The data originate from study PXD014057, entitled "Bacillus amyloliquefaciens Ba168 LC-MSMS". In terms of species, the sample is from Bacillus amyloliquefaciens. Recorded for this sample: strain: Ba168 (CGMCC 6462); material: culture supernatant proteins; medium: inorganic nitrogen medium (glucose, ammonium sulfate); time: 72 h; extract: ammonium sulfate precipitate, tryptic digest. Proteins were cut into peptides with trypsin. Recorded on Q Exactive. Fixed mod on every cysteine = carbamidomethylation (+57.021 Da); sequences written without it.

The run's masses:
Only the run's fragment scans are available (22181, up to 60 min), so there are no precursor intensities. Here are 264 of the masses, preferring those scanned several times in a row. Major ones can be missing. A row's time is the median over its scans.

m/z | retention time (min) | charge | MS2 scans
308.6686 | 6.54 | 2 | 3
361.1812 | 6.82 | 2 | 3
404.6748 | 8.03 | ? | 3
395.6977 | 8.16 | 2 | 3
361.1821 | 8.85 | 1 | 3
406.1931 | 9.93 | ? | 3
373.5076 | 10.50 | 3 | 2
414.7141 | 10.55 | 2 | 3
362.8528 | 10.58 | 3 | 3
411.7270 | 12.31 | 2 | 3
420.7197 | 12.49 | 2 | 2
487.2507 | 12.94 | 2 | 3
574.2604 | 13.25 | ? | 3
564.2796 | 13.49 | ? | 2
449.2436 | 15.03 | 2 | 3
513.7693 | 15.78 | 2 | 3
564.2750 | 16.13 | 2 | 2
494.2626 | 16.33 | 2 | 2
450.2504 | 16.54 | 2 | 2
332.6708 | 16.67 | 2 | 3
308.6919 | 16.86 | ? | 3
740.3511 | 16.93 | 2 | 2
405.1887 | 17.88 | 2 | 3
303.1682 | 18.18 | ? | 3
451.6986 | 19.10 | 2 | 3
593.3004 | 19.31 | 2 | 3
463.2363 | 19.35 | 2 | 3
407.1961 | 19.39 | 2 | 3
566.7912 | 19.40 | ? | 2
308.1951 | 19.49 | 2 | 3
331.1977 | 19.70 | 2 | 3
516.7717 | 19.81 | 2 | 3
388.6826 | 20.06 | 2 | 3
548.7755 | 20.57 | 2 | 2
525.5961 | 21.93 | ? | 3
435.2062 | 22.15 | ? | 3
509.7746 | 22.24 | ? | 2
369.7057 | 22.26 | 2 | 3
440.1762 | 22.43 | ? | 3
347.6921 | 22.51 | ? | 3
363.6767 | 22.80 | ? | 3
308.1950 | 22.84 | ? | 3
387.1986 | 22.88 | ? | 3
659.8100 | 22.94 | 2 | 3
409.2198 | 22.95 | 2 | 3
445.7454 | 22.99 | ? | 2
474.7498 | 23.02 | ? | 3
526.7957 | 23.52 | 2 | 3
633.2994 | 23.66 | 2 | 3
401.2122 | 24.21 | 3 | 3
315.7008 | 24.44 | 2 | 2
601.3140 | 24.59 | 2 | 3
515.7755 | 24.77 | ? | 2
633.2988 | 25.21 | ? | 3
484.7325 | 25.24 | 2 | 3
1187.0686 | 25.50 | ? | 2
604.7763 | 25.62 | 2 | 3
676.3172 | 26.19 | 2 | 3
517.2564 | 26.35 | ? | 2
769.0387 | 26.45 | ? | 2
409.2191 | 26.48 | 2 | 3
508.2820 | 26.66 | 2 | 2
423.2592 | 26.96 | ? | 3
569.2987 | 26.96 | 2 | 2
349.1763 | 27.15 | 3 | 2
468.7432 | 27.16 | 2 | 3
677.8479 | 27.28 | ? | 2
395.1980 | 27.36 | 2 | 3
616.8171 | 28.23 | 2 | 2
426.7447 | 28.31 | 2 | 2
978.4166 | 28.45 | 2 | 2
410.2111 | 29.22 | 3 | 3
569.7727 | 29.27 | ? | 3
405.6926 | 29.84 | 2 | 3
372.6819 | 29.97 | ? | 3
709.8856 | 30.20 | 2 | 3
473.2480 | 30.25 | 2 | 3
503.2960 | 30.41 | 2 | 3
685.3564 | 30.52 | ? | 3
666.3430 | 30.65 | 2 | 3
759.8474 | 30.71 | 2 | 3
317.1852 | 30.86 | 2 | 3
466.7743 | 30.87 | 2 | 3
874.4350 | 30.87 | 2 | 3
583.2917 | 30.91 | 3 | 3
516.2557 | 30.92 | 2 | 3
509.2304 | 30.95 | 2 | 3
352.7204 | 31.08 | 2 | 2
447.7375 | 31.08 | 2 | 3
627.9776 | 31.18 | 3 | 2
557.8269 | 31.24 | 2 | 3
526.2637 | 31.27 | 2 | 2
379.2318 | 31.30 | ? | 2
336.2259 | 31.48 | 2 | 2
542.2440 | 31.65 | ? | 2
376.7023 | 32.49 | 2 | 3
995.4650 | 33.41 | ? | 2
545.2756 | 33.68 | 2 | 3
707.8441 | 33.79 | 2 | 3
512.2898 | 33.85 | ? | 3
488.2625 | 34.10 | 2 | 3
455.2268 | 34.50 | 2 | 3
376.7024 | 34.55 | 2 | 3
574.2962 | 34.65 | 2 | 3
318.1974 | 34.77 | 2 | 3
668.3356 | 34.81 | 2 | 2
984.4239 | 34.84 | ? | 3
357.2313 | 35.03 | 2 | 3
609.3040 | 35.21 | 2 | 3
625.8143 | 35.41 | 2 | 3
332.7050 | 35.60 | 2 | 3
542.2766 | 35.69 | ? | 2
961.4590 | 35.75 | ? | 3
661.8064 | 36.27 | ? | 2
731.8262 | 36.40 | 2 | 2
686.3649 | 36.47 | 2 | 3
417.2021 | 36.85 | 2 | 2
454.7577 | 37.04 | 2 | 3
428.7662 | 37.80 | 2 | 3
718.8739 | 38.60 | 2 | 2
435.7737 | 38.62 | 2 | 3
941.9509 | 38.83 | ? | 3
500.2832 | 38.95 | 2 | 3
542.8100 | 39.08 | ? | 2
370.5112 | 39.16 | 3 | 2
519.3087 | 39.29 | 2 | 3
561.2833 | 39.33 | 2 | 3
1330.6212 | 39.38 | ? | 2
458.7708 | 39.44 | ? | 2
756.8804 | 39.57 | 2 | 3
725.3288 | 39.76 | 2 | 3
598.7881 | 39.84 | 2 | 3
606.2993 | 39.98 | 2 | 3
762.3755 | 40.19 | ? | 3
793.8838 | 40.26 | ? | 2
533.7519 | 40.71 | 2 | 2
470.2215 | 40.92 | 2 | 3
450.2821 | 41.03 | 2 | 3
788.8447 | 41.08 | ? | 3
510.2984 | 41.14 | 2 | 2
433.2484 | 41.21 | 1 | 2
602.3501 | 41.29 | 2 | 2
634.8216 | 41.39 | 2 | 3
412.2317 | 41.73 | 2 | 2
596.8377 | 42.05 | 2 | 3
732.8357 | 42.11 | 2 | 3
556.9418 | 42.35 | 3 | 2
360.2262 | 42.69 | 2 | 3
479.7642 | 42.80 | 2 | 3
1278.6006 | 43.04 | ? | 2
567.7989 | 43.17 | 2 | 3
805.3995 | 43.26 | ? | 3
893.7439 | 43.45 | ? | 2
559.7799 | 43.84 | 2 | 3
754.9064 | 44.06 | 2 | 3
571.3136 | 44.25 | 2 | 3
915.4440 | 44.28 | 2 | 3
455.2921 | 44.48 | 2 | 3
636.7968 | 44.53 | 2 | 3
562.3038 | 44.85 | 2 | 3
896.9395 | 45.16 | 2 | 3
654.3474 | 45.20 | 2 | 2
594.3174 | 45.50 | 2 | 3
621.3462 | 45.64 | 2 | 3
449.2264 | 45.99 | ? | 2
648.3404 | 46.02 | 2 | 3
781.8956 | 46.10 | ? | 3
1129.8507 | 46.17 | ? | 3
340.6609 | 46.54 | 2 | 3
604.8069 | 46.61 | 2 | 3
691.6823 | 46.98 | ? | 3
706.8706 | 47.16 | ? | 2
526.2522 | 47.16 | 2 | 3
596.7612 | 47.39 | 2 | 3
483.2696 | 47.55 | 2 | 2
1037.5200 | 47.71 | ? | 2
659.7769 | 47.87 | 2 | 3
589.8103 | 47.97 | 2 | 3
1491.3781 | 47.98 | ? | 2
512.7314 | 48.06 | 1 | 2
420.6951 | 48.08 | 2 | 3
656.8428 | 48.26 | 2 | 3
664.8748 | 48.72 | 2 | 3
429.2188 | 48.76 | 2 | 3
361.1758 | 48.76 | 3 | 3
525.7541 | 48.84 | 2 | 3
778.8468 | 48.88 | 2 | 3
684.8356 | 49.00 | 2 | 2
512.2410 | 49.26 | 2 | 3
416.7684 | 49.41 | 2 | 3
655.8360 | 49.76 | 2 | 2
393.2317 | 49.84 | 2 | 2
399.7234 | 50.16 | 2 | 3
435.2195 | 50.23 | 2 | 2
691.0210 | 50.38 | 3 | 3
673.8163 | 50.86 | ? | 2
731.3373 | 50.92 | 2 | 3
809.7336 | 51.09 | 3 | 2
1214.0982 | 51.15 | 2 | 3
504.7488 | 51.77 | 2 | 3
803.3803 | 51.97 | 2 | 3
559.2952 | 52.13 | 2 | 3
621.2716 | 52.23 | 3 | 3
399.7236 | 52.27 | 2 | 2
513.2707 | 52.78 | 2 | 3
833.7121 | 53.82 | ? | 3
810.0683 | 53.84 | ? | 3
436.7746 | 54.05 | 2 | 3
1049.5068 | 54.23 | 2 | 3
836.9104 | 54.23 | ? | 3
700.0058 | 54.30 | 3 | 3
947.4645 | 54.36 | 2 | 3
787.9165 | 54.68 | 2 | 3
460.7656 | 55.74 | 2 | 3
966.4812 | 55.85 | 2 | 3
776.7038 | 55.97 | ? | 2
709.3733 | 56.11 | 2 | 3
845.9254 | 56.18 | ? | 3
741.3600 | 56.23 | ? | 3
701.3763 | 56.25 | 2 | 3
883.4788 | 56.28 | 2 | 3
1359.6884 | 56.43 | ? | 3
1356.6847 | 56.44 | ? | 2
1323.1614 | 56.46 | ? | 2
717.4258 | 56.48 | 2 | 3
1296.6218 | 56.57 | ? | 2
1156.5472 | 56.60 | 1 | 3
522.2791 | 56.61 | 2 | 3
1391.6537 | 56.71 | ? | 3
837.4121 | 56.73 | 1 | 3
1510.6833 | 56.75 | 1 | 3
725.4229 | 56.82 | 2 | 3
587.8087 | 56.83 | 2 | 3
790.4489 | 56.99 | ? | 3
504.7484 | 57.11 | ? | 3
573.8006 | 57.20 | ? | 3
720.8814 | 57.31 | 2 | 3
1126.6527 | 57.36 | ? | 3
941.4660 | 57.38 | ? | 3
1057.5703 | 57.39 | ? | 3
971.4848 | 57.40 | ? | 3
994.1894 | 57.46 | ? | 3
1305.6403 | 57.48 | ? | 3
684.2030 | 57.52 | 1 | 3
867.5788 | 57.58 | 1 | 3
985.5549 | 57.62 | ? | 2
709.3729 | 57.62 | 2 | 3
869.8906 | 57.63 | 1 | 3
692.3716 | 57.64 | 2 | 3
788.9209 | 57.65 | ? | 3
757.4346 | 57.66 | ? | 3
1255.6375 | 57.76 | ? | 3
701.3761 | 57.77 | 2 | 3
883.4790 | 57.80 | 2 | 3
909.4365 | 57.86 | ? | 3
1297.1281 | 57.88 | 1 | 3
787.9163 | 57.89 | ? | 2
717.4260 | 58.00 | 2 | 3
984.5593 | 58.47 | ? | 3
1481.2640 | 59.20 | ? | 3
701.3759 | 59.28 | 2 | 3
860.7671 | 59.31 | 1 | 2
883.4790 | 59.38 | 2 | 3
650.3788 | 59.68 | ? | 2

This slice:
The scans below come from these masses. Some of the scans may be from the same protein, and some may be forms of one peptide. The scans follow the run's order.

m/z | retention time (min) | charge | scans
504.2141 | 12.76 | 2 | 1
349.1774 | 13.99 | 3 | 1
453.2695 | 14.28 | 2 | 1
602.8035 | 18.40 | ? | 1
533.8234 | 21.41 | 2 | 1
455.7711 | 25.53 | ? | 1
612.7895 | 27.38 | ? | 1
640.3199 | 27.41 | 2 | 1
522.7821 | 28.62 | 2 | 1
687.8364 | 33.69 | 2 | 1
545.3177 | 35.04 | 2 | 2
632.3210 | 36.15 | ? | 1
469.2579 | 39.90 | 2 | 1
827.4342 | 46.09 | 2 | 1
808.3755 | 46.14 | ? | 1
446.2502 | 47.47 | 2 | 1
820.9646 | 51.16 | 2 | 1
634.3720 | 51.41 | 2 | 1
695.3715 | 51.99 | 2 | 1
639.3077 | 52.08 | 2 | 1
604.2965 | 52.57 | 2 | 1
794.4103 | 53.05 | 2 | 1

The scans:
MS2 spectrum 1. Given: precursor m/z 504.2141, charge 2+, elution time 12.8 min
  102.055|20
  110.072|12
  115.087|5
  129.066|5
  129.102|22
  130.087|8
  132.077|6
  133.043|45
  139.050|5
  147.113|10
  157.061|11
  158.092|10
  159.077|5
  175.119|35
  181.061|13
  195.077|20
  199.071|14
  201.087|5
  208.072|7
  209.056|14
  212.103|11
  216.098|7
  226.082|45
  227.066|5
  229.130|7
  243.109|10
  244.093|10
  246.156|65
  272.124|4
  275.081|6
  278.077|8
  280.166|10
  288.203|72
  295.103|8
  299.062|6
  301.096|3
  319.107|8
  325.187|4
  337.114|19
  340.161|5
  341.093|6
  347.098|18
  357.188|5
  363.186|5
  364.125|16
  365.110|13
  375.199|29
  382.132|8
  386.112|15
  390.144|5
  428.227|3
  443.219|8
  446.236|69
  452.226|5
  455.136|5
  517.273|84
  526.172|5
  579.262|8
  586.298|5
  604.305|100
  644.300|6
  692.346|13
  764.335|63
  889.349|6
Peptide: ENCSAAEAR
Posterior probability: 99%
Alternatives: n/a
Source protein: Aldo/keto reductase (PV946_01765, A0AAP3YBF3)
Annotation: 102.055: a1, 133.043: imm(C(cam)), 158.092: y1-NH3, 159.077: internal SA, 175.119: y1, 201.087: internal AE, 216.098: a2, 226.082: b2-H2O, 227.066: b2-NH3, 229.130: y2-NH3, 244.093: b2, 246.156: y2, 272.124: internal AAE, 275.081: internal NC, 301.096: internal CSA-H2O, 319.107: internal CSA, 357.188: y3-H2O, 375.199: y3, 386.112: b3-H2O, 390.144: internal CSAA, 428.227: y4-H2O, 446.236: y4, 517.273: y5, 586.298: y6-H2O, 604.305: y6, 764.335: y7

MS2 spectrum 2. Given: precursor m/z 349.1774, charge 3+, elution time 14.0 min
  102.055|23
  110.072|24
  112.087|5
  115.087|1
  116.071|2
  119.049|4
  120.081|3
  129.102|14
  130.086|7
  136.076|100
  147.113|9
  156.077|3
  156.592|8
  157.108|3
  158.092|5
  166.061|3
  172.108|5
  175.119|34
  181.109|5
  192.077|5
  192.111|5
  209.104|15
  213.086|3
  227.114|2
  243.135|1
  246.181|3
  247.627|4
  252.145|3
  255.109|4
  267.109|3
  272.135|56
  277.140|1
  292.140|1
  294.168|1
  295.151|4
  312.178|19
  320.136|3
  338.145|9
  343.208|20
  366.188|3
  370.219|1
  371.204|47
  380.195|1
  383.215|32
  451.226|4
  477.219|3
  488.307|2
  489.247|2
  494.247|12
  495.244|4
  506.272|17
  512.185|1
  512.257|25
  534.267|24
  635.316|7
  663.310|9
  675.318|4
Peptide: RDVYEAHR
Posterior probability: 99%
Alternatives: n/a
Source protein: Aldo/keto reductase (PV946_01765, A0AAP3YBF3)
Annotation: 102.055: imm(E), 110.072: imm(H), 112.087: imm(R-NH3), 136.076: imm(Y), 156.592: y2^2, 157.108: y1-H2O, 158.092: y1-NH3, 175.119: y1, 181.109: internal AH-CO, 192.111: y3^2, 209.104: internal AH, 247.627: y4-H2O^2, 255.109: b2-NH3, 272.135: b2, 294.168: y2-H2O, 295.151: y2-NH3, 312.178: y2, 320.136: internal EAH-H2O, 338.145: internal EAH, 343.208: a3, 366.188: y3-NH3, 371.204: b3, 383.215: y3, 494.247: y4-H2O, 506.272: a4, 512.257: y4, 534.267: b4, 635.316: a5, 663.310: b5, 675.318: y5

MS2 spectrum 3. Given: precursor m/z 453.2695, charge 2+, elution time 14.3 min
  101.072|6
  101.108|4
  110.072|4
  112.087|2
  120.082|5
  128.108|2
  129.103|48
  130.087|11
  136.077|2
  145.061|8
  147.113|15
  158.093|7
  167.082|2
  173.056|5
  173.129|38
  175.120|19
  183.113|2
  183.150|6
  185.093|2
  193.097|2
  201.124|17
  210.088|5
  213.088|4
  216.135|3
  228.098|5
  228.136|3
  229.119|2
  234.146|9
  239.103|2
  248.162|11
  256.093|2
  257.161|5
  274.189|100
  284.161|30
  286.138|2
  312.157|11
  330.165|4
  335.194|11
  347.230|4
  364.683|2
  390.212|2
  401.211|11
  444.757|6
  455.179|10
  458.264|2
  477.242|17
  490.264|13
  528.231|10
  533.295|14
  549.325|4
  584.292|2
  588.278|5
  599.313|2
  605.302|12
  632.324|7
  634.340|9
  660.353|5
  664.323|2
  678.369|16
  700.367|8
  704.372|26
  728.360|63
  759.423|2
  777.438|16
Peptide: KVETITSK
Posterior probability: 99%
Alternatives: n/a
Source protein: tRNA methyltransferase (BKP66_12950, A0A0D7XPQ2)
Annotation: 101.108: a1, 129.103: y1-H2O, 130.087: y1-NH3, 147.113: y1, 216.135: y2-H2O, 234.146: y2, 335.194: y3, 444.757: p-NH3^2, 458.264: b4, 549.325: y5, 660.353: y6-H2O, 678.369: y6, 759.423: b7, 777.438: y7
Likely co-fragmented peptide: TVVQSGTGR [z=2] - 175.120: y1, 201.124: b2, 390.212: y4, 477.242: y5, 605.302: y6, 704.372: y7

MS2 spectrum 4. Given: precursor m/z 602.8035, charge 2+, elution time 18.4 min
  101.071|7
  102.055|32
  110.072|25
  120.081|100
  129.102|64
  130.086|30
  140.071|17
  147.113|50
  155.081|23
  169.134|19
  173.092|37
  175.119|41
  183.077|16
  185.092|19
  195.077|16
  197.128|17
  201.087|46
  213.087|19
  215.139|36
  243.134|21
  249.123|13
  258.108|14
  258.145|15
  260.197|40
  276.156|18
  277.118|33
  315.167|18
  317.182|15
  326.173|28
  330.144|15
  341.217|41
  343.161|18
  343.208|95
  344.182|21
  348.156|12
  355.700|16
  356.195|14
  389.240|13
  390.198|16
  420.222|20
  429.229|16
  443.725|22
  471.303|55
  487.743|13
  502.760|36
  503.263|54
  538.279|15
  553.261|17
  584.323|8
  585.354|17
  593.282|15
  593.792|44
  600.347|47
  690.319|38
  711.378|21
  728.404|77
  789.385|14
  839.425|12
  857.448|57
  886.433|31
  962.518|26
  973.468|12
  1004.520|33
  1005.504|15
Peptide: EAFEQEKPAR
Posterior probability: 99%
Alternatives: n/a
Source protein: Ribosome-binding ATPase YchF (ychF, A0AAP7N8Z7)
Annotation: 101.071: imm(Q), 102.055: a1, 120.081: imm(F), 173.092: a2, 175.119: y1, 183.077: b2-H2O, 201.087: b2, 249.123: internal FE-CO, 258.108: internal EQ, 258.145: internal EK, 277.118: internal FE, 330.144: b3-H2O, 343.208: y3, 348.156: b3, 355.700: y6-H2O^2, 356.195: y6-NH3^2, 420.222: y7-H2O^2, 429.229: y7^2, 471.303: y4, 502.760: y8^2, 538.279: y9^2, 593.792: p-H2O^2, 600.347: y5, 711.378: y6-NH3, 728.404: y6, 857.448: y7, 1004.520: y8
Likely co-fragmented peptide: ETSPVHYNEK [z=2] - 147.113: y1, 276.156: y2, 390.198: y3, 553.261: y4, 690.319: y5, 789.385: y6, 973.468: y8

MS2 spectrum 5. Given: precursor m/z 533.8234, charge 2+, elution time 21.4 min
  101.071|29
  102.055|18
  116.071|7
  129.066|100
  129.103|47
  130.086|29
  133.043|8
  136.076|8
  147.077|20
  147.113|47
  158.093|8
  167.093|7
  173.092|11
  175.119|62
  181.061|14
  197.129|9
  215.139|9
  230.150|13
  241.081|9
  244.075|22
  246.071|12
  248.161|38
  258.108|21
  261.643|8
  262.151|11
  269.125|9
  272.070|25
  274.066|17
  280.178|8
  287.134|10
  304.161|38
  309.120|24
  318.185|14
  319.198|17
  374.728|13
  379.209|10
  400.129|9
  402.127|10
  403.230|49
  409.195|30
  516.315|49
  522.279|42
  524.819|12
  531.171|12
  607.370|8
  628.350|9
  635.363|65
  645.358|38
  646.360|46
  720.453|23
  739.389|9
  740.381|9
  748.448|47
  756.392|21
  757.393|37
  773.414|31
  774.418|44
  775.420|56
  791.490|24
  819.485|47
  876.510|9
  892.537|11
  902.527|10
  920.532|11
Peptide: RHDIILATK
Posterior probability: 99%
Alternatives: n/a
Source protein: Aldo/keto reductase (PV946_01765, A0AAP3YBF3)
Annotation: 129.103: y1-H2O, 130.086: y1-NH3, 147.113: y1, 230.150: y2-H2O, 248.161: y2, 261.643: b4^2, 318.185: b5^2, 319.198: y3, 374.728: b6^2, 409.195: b3, 522.279: b4, 524.819: p-H2O^2, 607.370: a5, 635.363: b5, 720.453: a6, 748.448: b6, 791.490: a7, 819.485: b7, 892.537: a8, 902.527: b8-H2O, 920.532: b8

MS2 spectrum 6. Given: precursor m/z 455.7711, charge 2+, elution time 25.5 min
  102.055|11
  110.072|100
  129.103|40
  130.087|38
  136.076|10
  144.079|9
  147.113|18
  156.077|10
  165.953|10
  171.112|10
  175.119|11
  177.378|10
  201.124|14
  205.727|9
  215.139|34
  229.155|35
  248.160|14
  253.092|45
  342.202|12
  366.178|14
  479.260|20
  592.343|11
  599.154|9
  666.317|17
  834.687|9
Compared with scan 5, the neutral mass is about 156.10 Da lighter. Recurring here: that scan's y1 and y2. Moved by the same mass: scan 5's b3 to 253.092 (b2 here), b4 to 366.178 (b3 here), b5 to 479.260 (b4 here), b6 to 592.343 (b5 here).
Peptide: HDIILATK
Posterior probability: 99%
Alternatives: n/a
Source protein: Aldo/keto reductase (PV946_01765, A0AAP3YBF3)
Annotation: 110.072: imm(H), 129.103: y1-H2O, 130.087: y1-NH3, 147.113: y1, 248.160: y2, 253.092: b2, 342.202: internal DII, 366.178: b3, 479.260: b4, 592.343: b5

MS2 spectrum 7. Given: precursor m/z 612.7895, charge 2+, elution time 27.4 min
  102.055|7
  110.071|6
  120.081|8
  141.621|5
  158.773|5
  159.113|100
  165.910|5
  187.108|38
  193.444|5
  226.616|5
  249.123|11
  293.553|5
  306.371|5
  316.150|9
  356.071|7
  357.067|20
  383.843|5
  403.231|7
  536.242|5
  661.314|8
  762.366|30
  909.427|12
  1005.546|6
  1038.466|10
Peptide: SVEFTEEQQK
Posterior probability: 99%
Alternatives: n/a
Source protein: Ribosome-binding ATPase YchF (ychF, A0AAP7N8Z7)
Annotation: 102.055: imm(E), 120.081: imm(F), 159.113: a2, 187.108: b2, 249.123: internal FT, 316.150: b3, 403.231: y3, 661.314: y5, 762.366: y6, 909.427: y7, 1038.466: y8

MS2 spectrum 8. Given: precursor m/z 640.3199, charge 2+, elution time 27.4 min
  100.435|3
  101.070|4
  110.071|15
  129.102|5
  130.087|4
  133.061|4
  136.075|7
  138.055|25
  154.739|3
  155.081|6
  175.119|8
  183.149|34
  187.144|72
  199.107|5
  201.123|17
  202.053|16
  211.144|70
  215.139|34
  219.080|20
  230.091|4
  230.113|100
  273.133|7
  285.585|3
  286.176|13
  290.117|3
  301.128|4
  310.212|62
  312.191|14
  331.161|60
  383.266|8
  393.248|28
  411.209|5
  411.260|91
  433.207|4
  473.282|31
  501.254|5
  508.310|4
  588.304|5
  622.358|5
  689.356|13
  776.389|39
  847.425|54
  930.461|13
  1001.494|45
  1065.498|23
Peptide: TIAM(ox)ASTDGIQR
Posterior probability: 99%
Alternatives: n/a
Source protein: ATP synthase subunit beta (atpD, A0AAP7N8E0)
Annotation: 101.070: imm(Q), 175.119: y1, 187.144: a2, 215.139: b2, 286.176: b3, 290.117: internal AM(ox)A, 433.207: b4, 473.282: y4, 588.304: y5, 689.356: y6, 776.389: y7, 847.425: y8, 930.461: y9-CH4SO, 1001.494: y10-CH4SO, 1065.498: y10

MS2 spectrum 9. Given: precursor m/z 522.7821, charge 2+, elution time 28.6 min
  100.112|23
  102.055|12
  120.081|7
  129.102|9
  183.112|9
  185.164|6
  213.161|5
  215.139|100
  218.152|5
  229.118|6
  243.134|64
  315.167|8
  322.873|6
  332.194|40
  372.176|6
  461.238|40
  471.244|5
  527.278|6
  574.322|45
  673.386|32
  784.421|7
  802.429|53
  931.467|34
Peptide: IEEVIENAK
Posterior probability: 99%
Alternatives: n/a
Source protein: ATP synthase subunit beta (atpD, A0AAP7N8E0)
Annotation: 102.055: imm(E), 129.102: y1-H2O, 185.164: internal VI-CO, 213.161: internal VI, 215.139: a2, 218.152: y2, 229.118: internal EV, 243.134: b2, 315.167: y3-NH3, 332.194: y3, 372.176: b3, 461.238: y4, 471.244: b4, 574.322: y5, 673.386: y6, 784.421: y7-H2O, 802.429: y7, 931.467: y8

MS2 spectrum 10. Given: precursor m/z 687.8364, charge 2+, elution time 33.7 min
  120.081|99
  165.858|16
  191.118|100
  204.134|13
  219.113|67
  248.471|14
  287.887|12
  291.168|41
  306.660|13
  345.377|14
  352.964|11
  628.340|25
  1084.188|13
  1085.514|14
Peptide: AFADDNITHVSGK
Posterior probability: 90%
Alternatives: n/a
Source protein: Ribosome-binding ATPase YchF (ychF, A0AAP7N8Z7)
Annotation: 120.081: imm(F), 191.118: a2, 204.134: y2, 219.113: b2, 291.168: y3, 628.340: y6, 1085.514: y10

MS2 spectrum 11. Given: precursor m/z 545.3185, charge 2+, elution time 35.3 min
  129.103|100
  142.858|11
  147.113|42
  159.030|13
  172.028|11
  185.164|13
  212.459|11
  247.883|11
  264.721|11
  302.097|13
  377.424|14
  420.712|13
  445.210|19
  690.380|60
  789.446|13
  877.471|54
Peptide: KATVPFEAVK
Posterior probability: 90%
Alternatives: n/a
Source protein: Nin (nin, Q70KK3)
Annotation: 129.103: y1-H2O, 147.113: y1, 445.210: internal PFEA, 690.380: y6, 789.446: y7

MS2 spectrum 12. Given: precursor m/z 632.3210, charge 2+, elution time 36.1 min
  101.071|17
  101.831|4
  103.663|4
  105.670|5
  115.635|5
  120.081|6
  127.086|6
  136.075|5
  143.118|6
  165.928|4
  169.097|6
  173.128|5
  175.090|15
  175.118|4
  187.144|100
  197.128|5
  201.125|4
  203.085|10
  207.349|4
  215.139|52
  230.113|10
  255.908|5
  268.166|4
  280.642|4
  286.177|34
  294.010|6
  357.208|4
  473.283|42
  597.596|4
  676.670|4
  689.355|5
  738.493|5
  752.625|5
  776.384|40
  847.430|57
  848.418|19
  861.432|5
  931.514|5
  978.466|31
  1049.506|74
Compared with scan 8, this peptide measures about 16.00 Da lighter. The peaks in common include that scan's b2, b3, y1, y4, y6, y7 and y8. Moved by the same mass: that scan's y10 to 1049.506.
Peptide: TIAMASTDGIQR
Posterior probability: 99%
Alternatives: n/a
Source protein: ATP synthase subunit beta (atpD, A0AAP7N8E0)
Annotation: 101.071: imm(Q), 175.090: internal AM-CO, 175.118: y1, 187.144: a2, 197.128: b2-H2O, 203.085: internal AM, 215.139: b2, 268.166: b3-H2O, 286.177: b3, 473.283: y4, 689.355: y6, 776.384: y7, 847.430: y8, 978.466: y9, 1049.506: y10

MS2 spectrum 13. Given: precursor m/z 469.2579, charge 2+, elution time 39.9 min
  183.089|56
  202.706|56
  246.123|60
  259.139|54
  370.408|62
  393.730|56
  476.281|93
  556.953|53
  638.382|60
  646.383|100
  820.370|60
Peptide: QYGISITR
Posterior probability: 90%
Alternatives: n/a
Source protein: tRNA methyltransferase (BKP66_12950, A0A0D7XPQ2)
Annotation: 259.139: y2-NH3, 476.281: y4, 646.383: y6

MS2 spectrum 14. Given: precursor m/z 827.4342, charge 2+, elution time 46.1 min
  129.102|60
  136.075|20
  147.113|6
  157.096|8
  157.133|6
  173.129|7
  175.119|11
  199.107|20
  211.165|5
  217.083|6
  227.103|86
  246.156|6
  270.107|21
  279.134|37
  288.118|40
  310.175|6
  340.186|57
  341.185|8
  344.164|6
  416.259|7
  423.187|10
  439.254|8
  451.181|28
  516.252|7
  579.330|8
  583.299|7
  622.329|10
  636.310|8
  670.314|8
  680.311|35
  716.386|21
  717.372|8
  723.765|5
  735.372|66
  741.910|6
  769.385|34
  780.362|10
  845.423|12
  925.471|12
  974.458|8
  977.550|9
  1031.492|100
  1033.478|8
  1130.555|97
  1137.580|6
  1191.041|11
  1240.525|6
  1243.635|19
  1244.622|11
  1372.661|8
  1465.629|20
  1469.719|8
Peptide: LAPEIVGEEHYAVAR
Posterior probability: 99%
Alternatives: n/a
Source protein: ATP synthase subunit beta (atpD, A0AAP7N8E0)
Annotation: 136.075: imm(Y), 157.133: a2, 175.119: y1, 246.156: y2, 340.186: internal PEI, 416.259: y4, 439.254: internal PEIV, 516.252: y9^2, 579.330: y5, 622.329: y11^2, 716.386: y6, 735.372: y13^2, 845.423: y7, 974.458: y8, 1031.492: y9, 1130.555: y10, 1243.635: y11, 1372.661: y12, 1469.719: y13

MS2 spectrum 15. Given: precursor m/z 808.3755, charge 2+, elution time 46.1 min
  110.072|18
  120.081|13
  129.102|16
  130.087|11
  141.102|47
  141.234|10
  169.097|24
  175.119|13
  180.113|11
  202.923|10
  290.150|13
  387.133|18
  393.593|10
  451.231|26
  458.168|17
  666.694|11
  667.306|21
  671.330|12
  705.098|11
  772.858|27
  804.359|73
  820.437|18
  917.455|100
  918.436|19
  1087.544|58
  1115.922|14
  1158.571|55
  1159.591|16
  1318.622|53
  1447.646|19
Peptide: APECAGIIHTDFER
Posterior probability: 90%
Alternatives: n/a
Source protein: Ribosome-binding ATPase YchF (ychF, A0AAP7N8Z7)
Annotation: 110.072: imm(H), 120.081: imm(F), 141.102: a2, 169.097: b2, 175.119: y1, 387.133: internal PEC, 451.231: y3, 458.168: b4, 667.306: y5, 772.858: y13^2, 804.359: y6, 917.455: y7, 1087.544: y9, 1158.571: y10, 1318.622: y11, 1447.646: y12

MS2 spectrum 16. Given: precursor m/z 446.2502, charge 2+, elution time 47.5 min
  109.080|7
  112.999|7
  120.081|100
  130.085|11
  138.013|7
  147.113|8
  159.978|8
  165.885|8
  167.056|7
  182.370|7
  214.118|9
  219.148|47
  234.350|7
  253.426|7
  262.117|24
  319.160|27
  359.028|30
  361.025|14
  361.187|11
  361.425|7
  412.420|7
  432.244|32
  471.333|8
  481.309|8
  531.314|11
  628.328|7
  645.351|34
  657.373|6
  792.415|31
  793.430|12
Peptide: VFNVLGDK
Posterior probability: 99%
Alternatives: n/a
Source protein: ATP synthase subunit beta (atpD, A0AAP7N8E0)
Annotation: 120.081: imm(F), 130.085: y1-NH3, 147.113: y1, 214.118: internal NV, 219.148: a2, 262.117: internal FN, 319.160: y3, 361.187: b3, 432.244: y4, 531.314: y5, 628.328: y6-NH3, 645.351: y6

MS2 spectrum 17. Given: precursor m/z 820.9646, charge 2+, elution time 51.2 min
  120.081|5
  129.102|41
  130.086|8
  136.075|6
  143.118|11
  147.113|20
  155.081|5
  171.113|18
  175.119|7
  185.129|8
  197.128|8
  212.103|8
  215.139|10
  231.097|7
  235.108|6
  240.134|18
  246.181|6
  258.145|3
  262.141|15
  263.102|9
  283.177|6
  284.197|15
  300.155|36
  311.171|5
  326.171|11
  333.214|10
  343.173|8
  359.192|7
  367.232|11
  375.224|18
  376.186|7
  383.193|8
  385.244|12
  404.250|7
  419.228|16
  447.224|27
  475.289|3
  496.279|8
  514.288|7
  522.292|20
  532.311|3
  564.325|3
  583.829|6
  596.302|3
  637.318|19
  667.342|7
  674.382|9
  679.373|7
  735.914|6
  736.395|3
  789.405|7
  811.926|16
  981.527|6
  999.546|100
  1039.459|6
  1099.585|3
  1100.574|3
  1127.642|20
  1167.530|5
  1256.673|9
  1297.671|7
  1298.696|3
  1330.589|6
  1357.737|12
Peptide: GLLTEKPLDQAAASVK
Posterior probability: 99%
Alternatives: n/a
Source protein: Aldo/keto reductase (PV946_01765, A0AAP3YBF3)
Annotation: 129.102: y1-H2O, 130.086: y1-NH3, 143.118: a2, 147.113: y1, 171.113: b2, 197.128: internal LT-H2O, 215.139: internal LT, 231.097: internal TE, 240.134: internal EK-H2O, 246.181: y2, 258.145: internal EK, 284.197: b3, 326.171: internal PLD, 333.214: y3, 359.192: internal TEK, 367.232: b4-H2O, 385.244: b4, 404.250: y4, 475.289: y5, 496.279: b5-H2O, 514.288: b5, 564.325: y11^2, 583.829: b11^2, 596.302: internal PLDQAA, 674.382: y7, 679.373: y13^2, 735.914: y14^2, 789.405: y8, 981.527: y10-H2O, 999.546: y10, 1127.642: y11, 1256.673: y12, 1357.737: y13

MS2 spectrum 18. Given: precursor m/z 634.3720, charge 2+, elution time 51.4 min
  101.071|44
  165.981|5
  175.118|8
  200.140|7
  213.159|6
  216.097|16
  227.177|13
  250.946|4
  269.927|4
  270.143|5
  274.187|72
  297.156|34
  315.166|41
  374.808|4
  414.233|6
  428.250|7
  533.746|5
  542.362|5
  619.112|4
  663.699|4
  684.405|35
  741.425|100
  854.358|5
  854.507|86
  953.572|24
Peptide: VSQVLGPVVDVR
Posterior probability: 99%
Alternatives: n/a
Source protein: ATP synthase subunit beta (atpD, A0AAP7N8E0)
Annotation: 101.071: imm(Q), 175.118: y1, 213.159: internal VL, 216.097: internal SQ, 274.187: y2, 297.156: b3-H2O, 315.166: b3, 414.233: b4, 428.250: internal SQVL, 684.405: y6, 741.425: y7, 854.507: y8, 953.572: y9

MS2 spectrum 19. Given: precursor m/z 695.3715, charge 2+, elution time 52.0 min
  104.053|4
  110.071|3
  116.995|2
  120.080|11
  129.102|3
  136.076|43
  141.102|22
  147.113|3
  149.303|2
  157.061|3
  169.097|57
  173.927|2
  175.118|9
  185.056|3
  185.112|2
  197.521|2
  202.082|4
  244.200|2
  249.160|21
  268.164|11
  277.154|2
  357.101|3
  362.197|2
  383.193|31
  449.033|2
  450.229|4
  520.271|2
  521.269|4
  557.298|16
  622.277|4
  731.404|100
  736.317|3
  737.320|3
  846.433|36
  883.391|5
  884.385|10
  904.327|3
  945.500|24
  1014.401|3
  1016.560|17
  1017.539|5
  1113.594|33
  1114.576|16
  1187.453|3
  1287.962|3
Peptide: IYPAVDPLASTSR
Posterior probability: 99%
Alternatives: n/a
Source protein: ATP synthase subunit beta (atpD, A0AAP7N8E0)
Annotation: 136.076: imm(Y), 141.102: internal PA-CO, 169.097: internal PA, 175.118: y1, 249.160: a2, 268.164: internal PAV, 277.154: b2, 383.193: internal PAVD, 450.229: y4, 521.269: y5, 557.298: y11^2, 731.404: y7, 846.433: y8, 945.500: y9, 1113.594: y11

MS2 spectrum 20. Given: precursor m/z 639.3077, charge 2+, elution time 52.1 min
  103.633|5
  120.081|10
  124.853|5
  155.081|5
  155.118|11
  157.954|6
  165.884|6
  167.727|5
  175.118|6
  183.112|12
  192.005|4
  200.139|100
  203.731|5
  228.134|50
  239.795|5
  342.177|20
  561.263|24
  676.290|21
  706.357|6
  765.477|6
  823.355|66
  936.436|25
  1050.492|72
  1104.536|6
Peptide: NINIFDEQER
Posterior probability: 99%
Alternatives: n/a
Source protein: tRNA methyltransferase (BKP66_12950, A0A0D7XPQ2)
Annotation: 120.081: imm(F), 175.118: y1, 200.139: a2, 228.134: b2, 342.177: b3, 561.263: y4, 676.290: y5, 823.355: y6, 936.436: y7, 1050.492: y8

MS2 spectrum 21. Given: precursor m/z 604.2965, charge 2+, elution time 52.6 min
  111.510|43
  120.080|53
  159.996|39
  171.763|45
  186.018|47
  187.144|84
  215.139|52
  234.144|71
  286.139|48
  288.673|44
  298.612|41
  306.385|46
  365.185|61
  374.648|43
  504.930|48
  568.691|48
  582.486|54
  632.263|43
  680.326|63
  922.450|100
Peptide: DGIEIESVMSK
Posterior probability: 90%
Alternatives: n/a
Source protein: Nin (nin, Q70KK3)
Annotation: 234.144: y2, 286.139: b3, 365.185: y3, 680.326: y6, 922.450: y8

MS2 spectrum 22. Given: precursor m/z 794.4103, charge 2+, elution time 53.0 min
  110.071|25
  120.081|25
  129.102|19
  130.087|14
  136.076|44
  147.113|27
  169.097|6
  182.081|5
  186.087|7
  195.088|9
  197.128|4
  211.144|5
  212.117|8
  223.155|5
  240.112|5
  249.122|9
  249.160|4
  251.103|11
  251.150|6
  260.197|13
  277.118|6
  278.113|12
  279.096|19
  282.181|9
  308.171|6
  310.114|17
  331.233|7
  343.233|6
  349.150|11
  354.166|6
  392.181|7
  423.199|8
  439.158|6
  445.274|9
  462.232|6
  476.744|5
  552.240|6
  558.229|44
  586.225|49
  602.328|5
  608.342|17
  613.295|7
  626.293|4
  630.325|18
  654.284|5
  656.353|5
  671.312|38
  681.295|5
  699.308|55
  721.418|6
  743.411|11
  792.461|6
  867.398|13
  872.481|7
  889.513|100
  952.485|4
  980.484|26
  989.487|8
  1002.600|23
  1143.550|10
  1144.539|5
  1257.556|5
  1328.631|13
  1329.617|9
Peptide: FEDGHLPAIYNAIK
Posterior probability: 99%
Alternatives: n/a
Source protein: ATP synthase subunit beta (atpD, A0AAP7N8E0)
Annotation: 110.071: imm(H), 120.081: imm(F), 129.102: y1-H2O, 130.087: y1-NH3, 136.076: imm(Y), 147.113: y1, 169.097: internal PA, 186.087: internal NA, 195.088: internal GH, 211.144: internal LP, 223.155: internal HL-CO, 249.122: a2, 251.150: internal HL, 260.197: y2, 277.118: b2, 278.113: internal YN, 282.181: internal LPA, 308.171: internal GHL, 310.114: internal DGH, 331.233: y3, 349.150: internal YNA, 423.199: internal DGHL, 439.158: internal EDGH, 445.274: y4, 462.232: internal AIYN, 558.229: a5, 586.225: b5, 608.342: y5, 630.325: internal PAIYNA, 656.353: y12^2, 671.312: a6, 681.295: b6-H2O, 699.308: b6, 721.418: y6, 792.461: y7, 867.398: b8, 872.481: y8-NH3, 889.513: y8, 952.485: a9, 980.484: b9, 1002.600: y9, 1143.550: b10, 1328.631: b12

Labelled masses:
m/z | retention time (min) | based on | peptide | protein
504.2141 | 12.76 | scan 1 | ENCSAAEAR | Aldo/keto reductase (A0AAP3YBF3)
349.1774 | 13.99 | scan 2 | RDVYEAHR | Aldo/keto reductase (A0AAP3YBF3)
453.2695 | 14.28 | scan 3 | KVETITSK | tRNA methyltransferase (A0A0D7XPQ2)
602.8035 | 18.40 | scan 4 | EAFEQEKPAR | ychF
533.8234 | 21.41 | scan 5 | RHDIILATK | Aldo/keto reductase (A0AAP3YBF3)
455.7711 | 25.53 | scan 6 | HDIILATK | Aldo/keto reductase (A0AAP3YBF3)
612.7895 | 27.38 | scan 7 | SVEFTEEQQK | ychF
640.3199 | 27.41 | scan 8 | TIAM(ox)ASTDGIQR | atpD
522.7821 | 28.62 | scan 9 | IEEVIENAK | atpD
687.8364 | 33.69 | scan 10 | AFADDNITHVSGK | ychF
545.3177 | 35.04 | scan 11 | KATVPFEAVK | nin
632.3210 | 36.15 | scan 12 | TIAMASTDGIQR | atpD
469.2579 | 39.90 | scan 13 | QYGISITR | tRNA methyltransferase (A0A0D7XPQ2)
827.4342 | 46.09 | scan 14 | LAPEIVGEEHYAVAR | atpD
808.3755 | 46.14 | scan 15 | APECAGIIHTDFER | ychF
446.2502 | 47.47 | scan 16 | VFNVLGDK | atpD
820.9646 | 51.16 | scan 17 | GLLTEKPLDQAAASVK | Aldo/keto reductase (A0AAP3YBF3)
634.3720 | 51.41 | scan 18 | VSQVLGPVVDVR | atpD
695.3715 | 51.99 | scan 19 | IYPAVDPLASTSR | atpD
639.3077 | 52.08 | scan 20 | NINIFDEQER | tRNA methyltransferase (A0A0D7XPQ2)
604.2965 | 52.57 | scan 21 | DGIEIESVMSK | nin
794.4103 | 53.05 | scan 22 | FEDGHLPAIYNAIK | atpD

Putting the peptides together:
- Scans 1, 2, 5, 6 and 17: 5 peptides of Aldo/keto reductase (PV946_01765, A0AAP3YBF3). These scans cover residues 68-76, 202-217, 274-282 and 298-305 of its 306 residues.
- Scans 3, 13 and 20: 3 peptides of tRNA methyltransferase (BKP66_12950, A0A0D7XPQ2). These scans cover residues 26-33, 47-56 and 62-69 of its 84 residues.
- Scans 4, 7, 10 and 15: 4 peptides of Ribosome-binding ATPase YchF (ychF, A0AAP7N8Z7). These scans cover residues 106-118, 170-189 and 304-317 of its 366 residues.
- Scans 8, 9, 12, 14, 16, 18, 19 and 22: 7 peptides of ATP synthase subunit beta (atpD, A0AAP7N8E0). These scans cover residues 6-31, 61-72, 95-102, 340-352, 354-368 and 459-467 of its 473 residues.
- Scans 11 and 21: 2 peptides of Nin (nin, Q70KK3). These scans cover residues 75-95 of its 132 residues.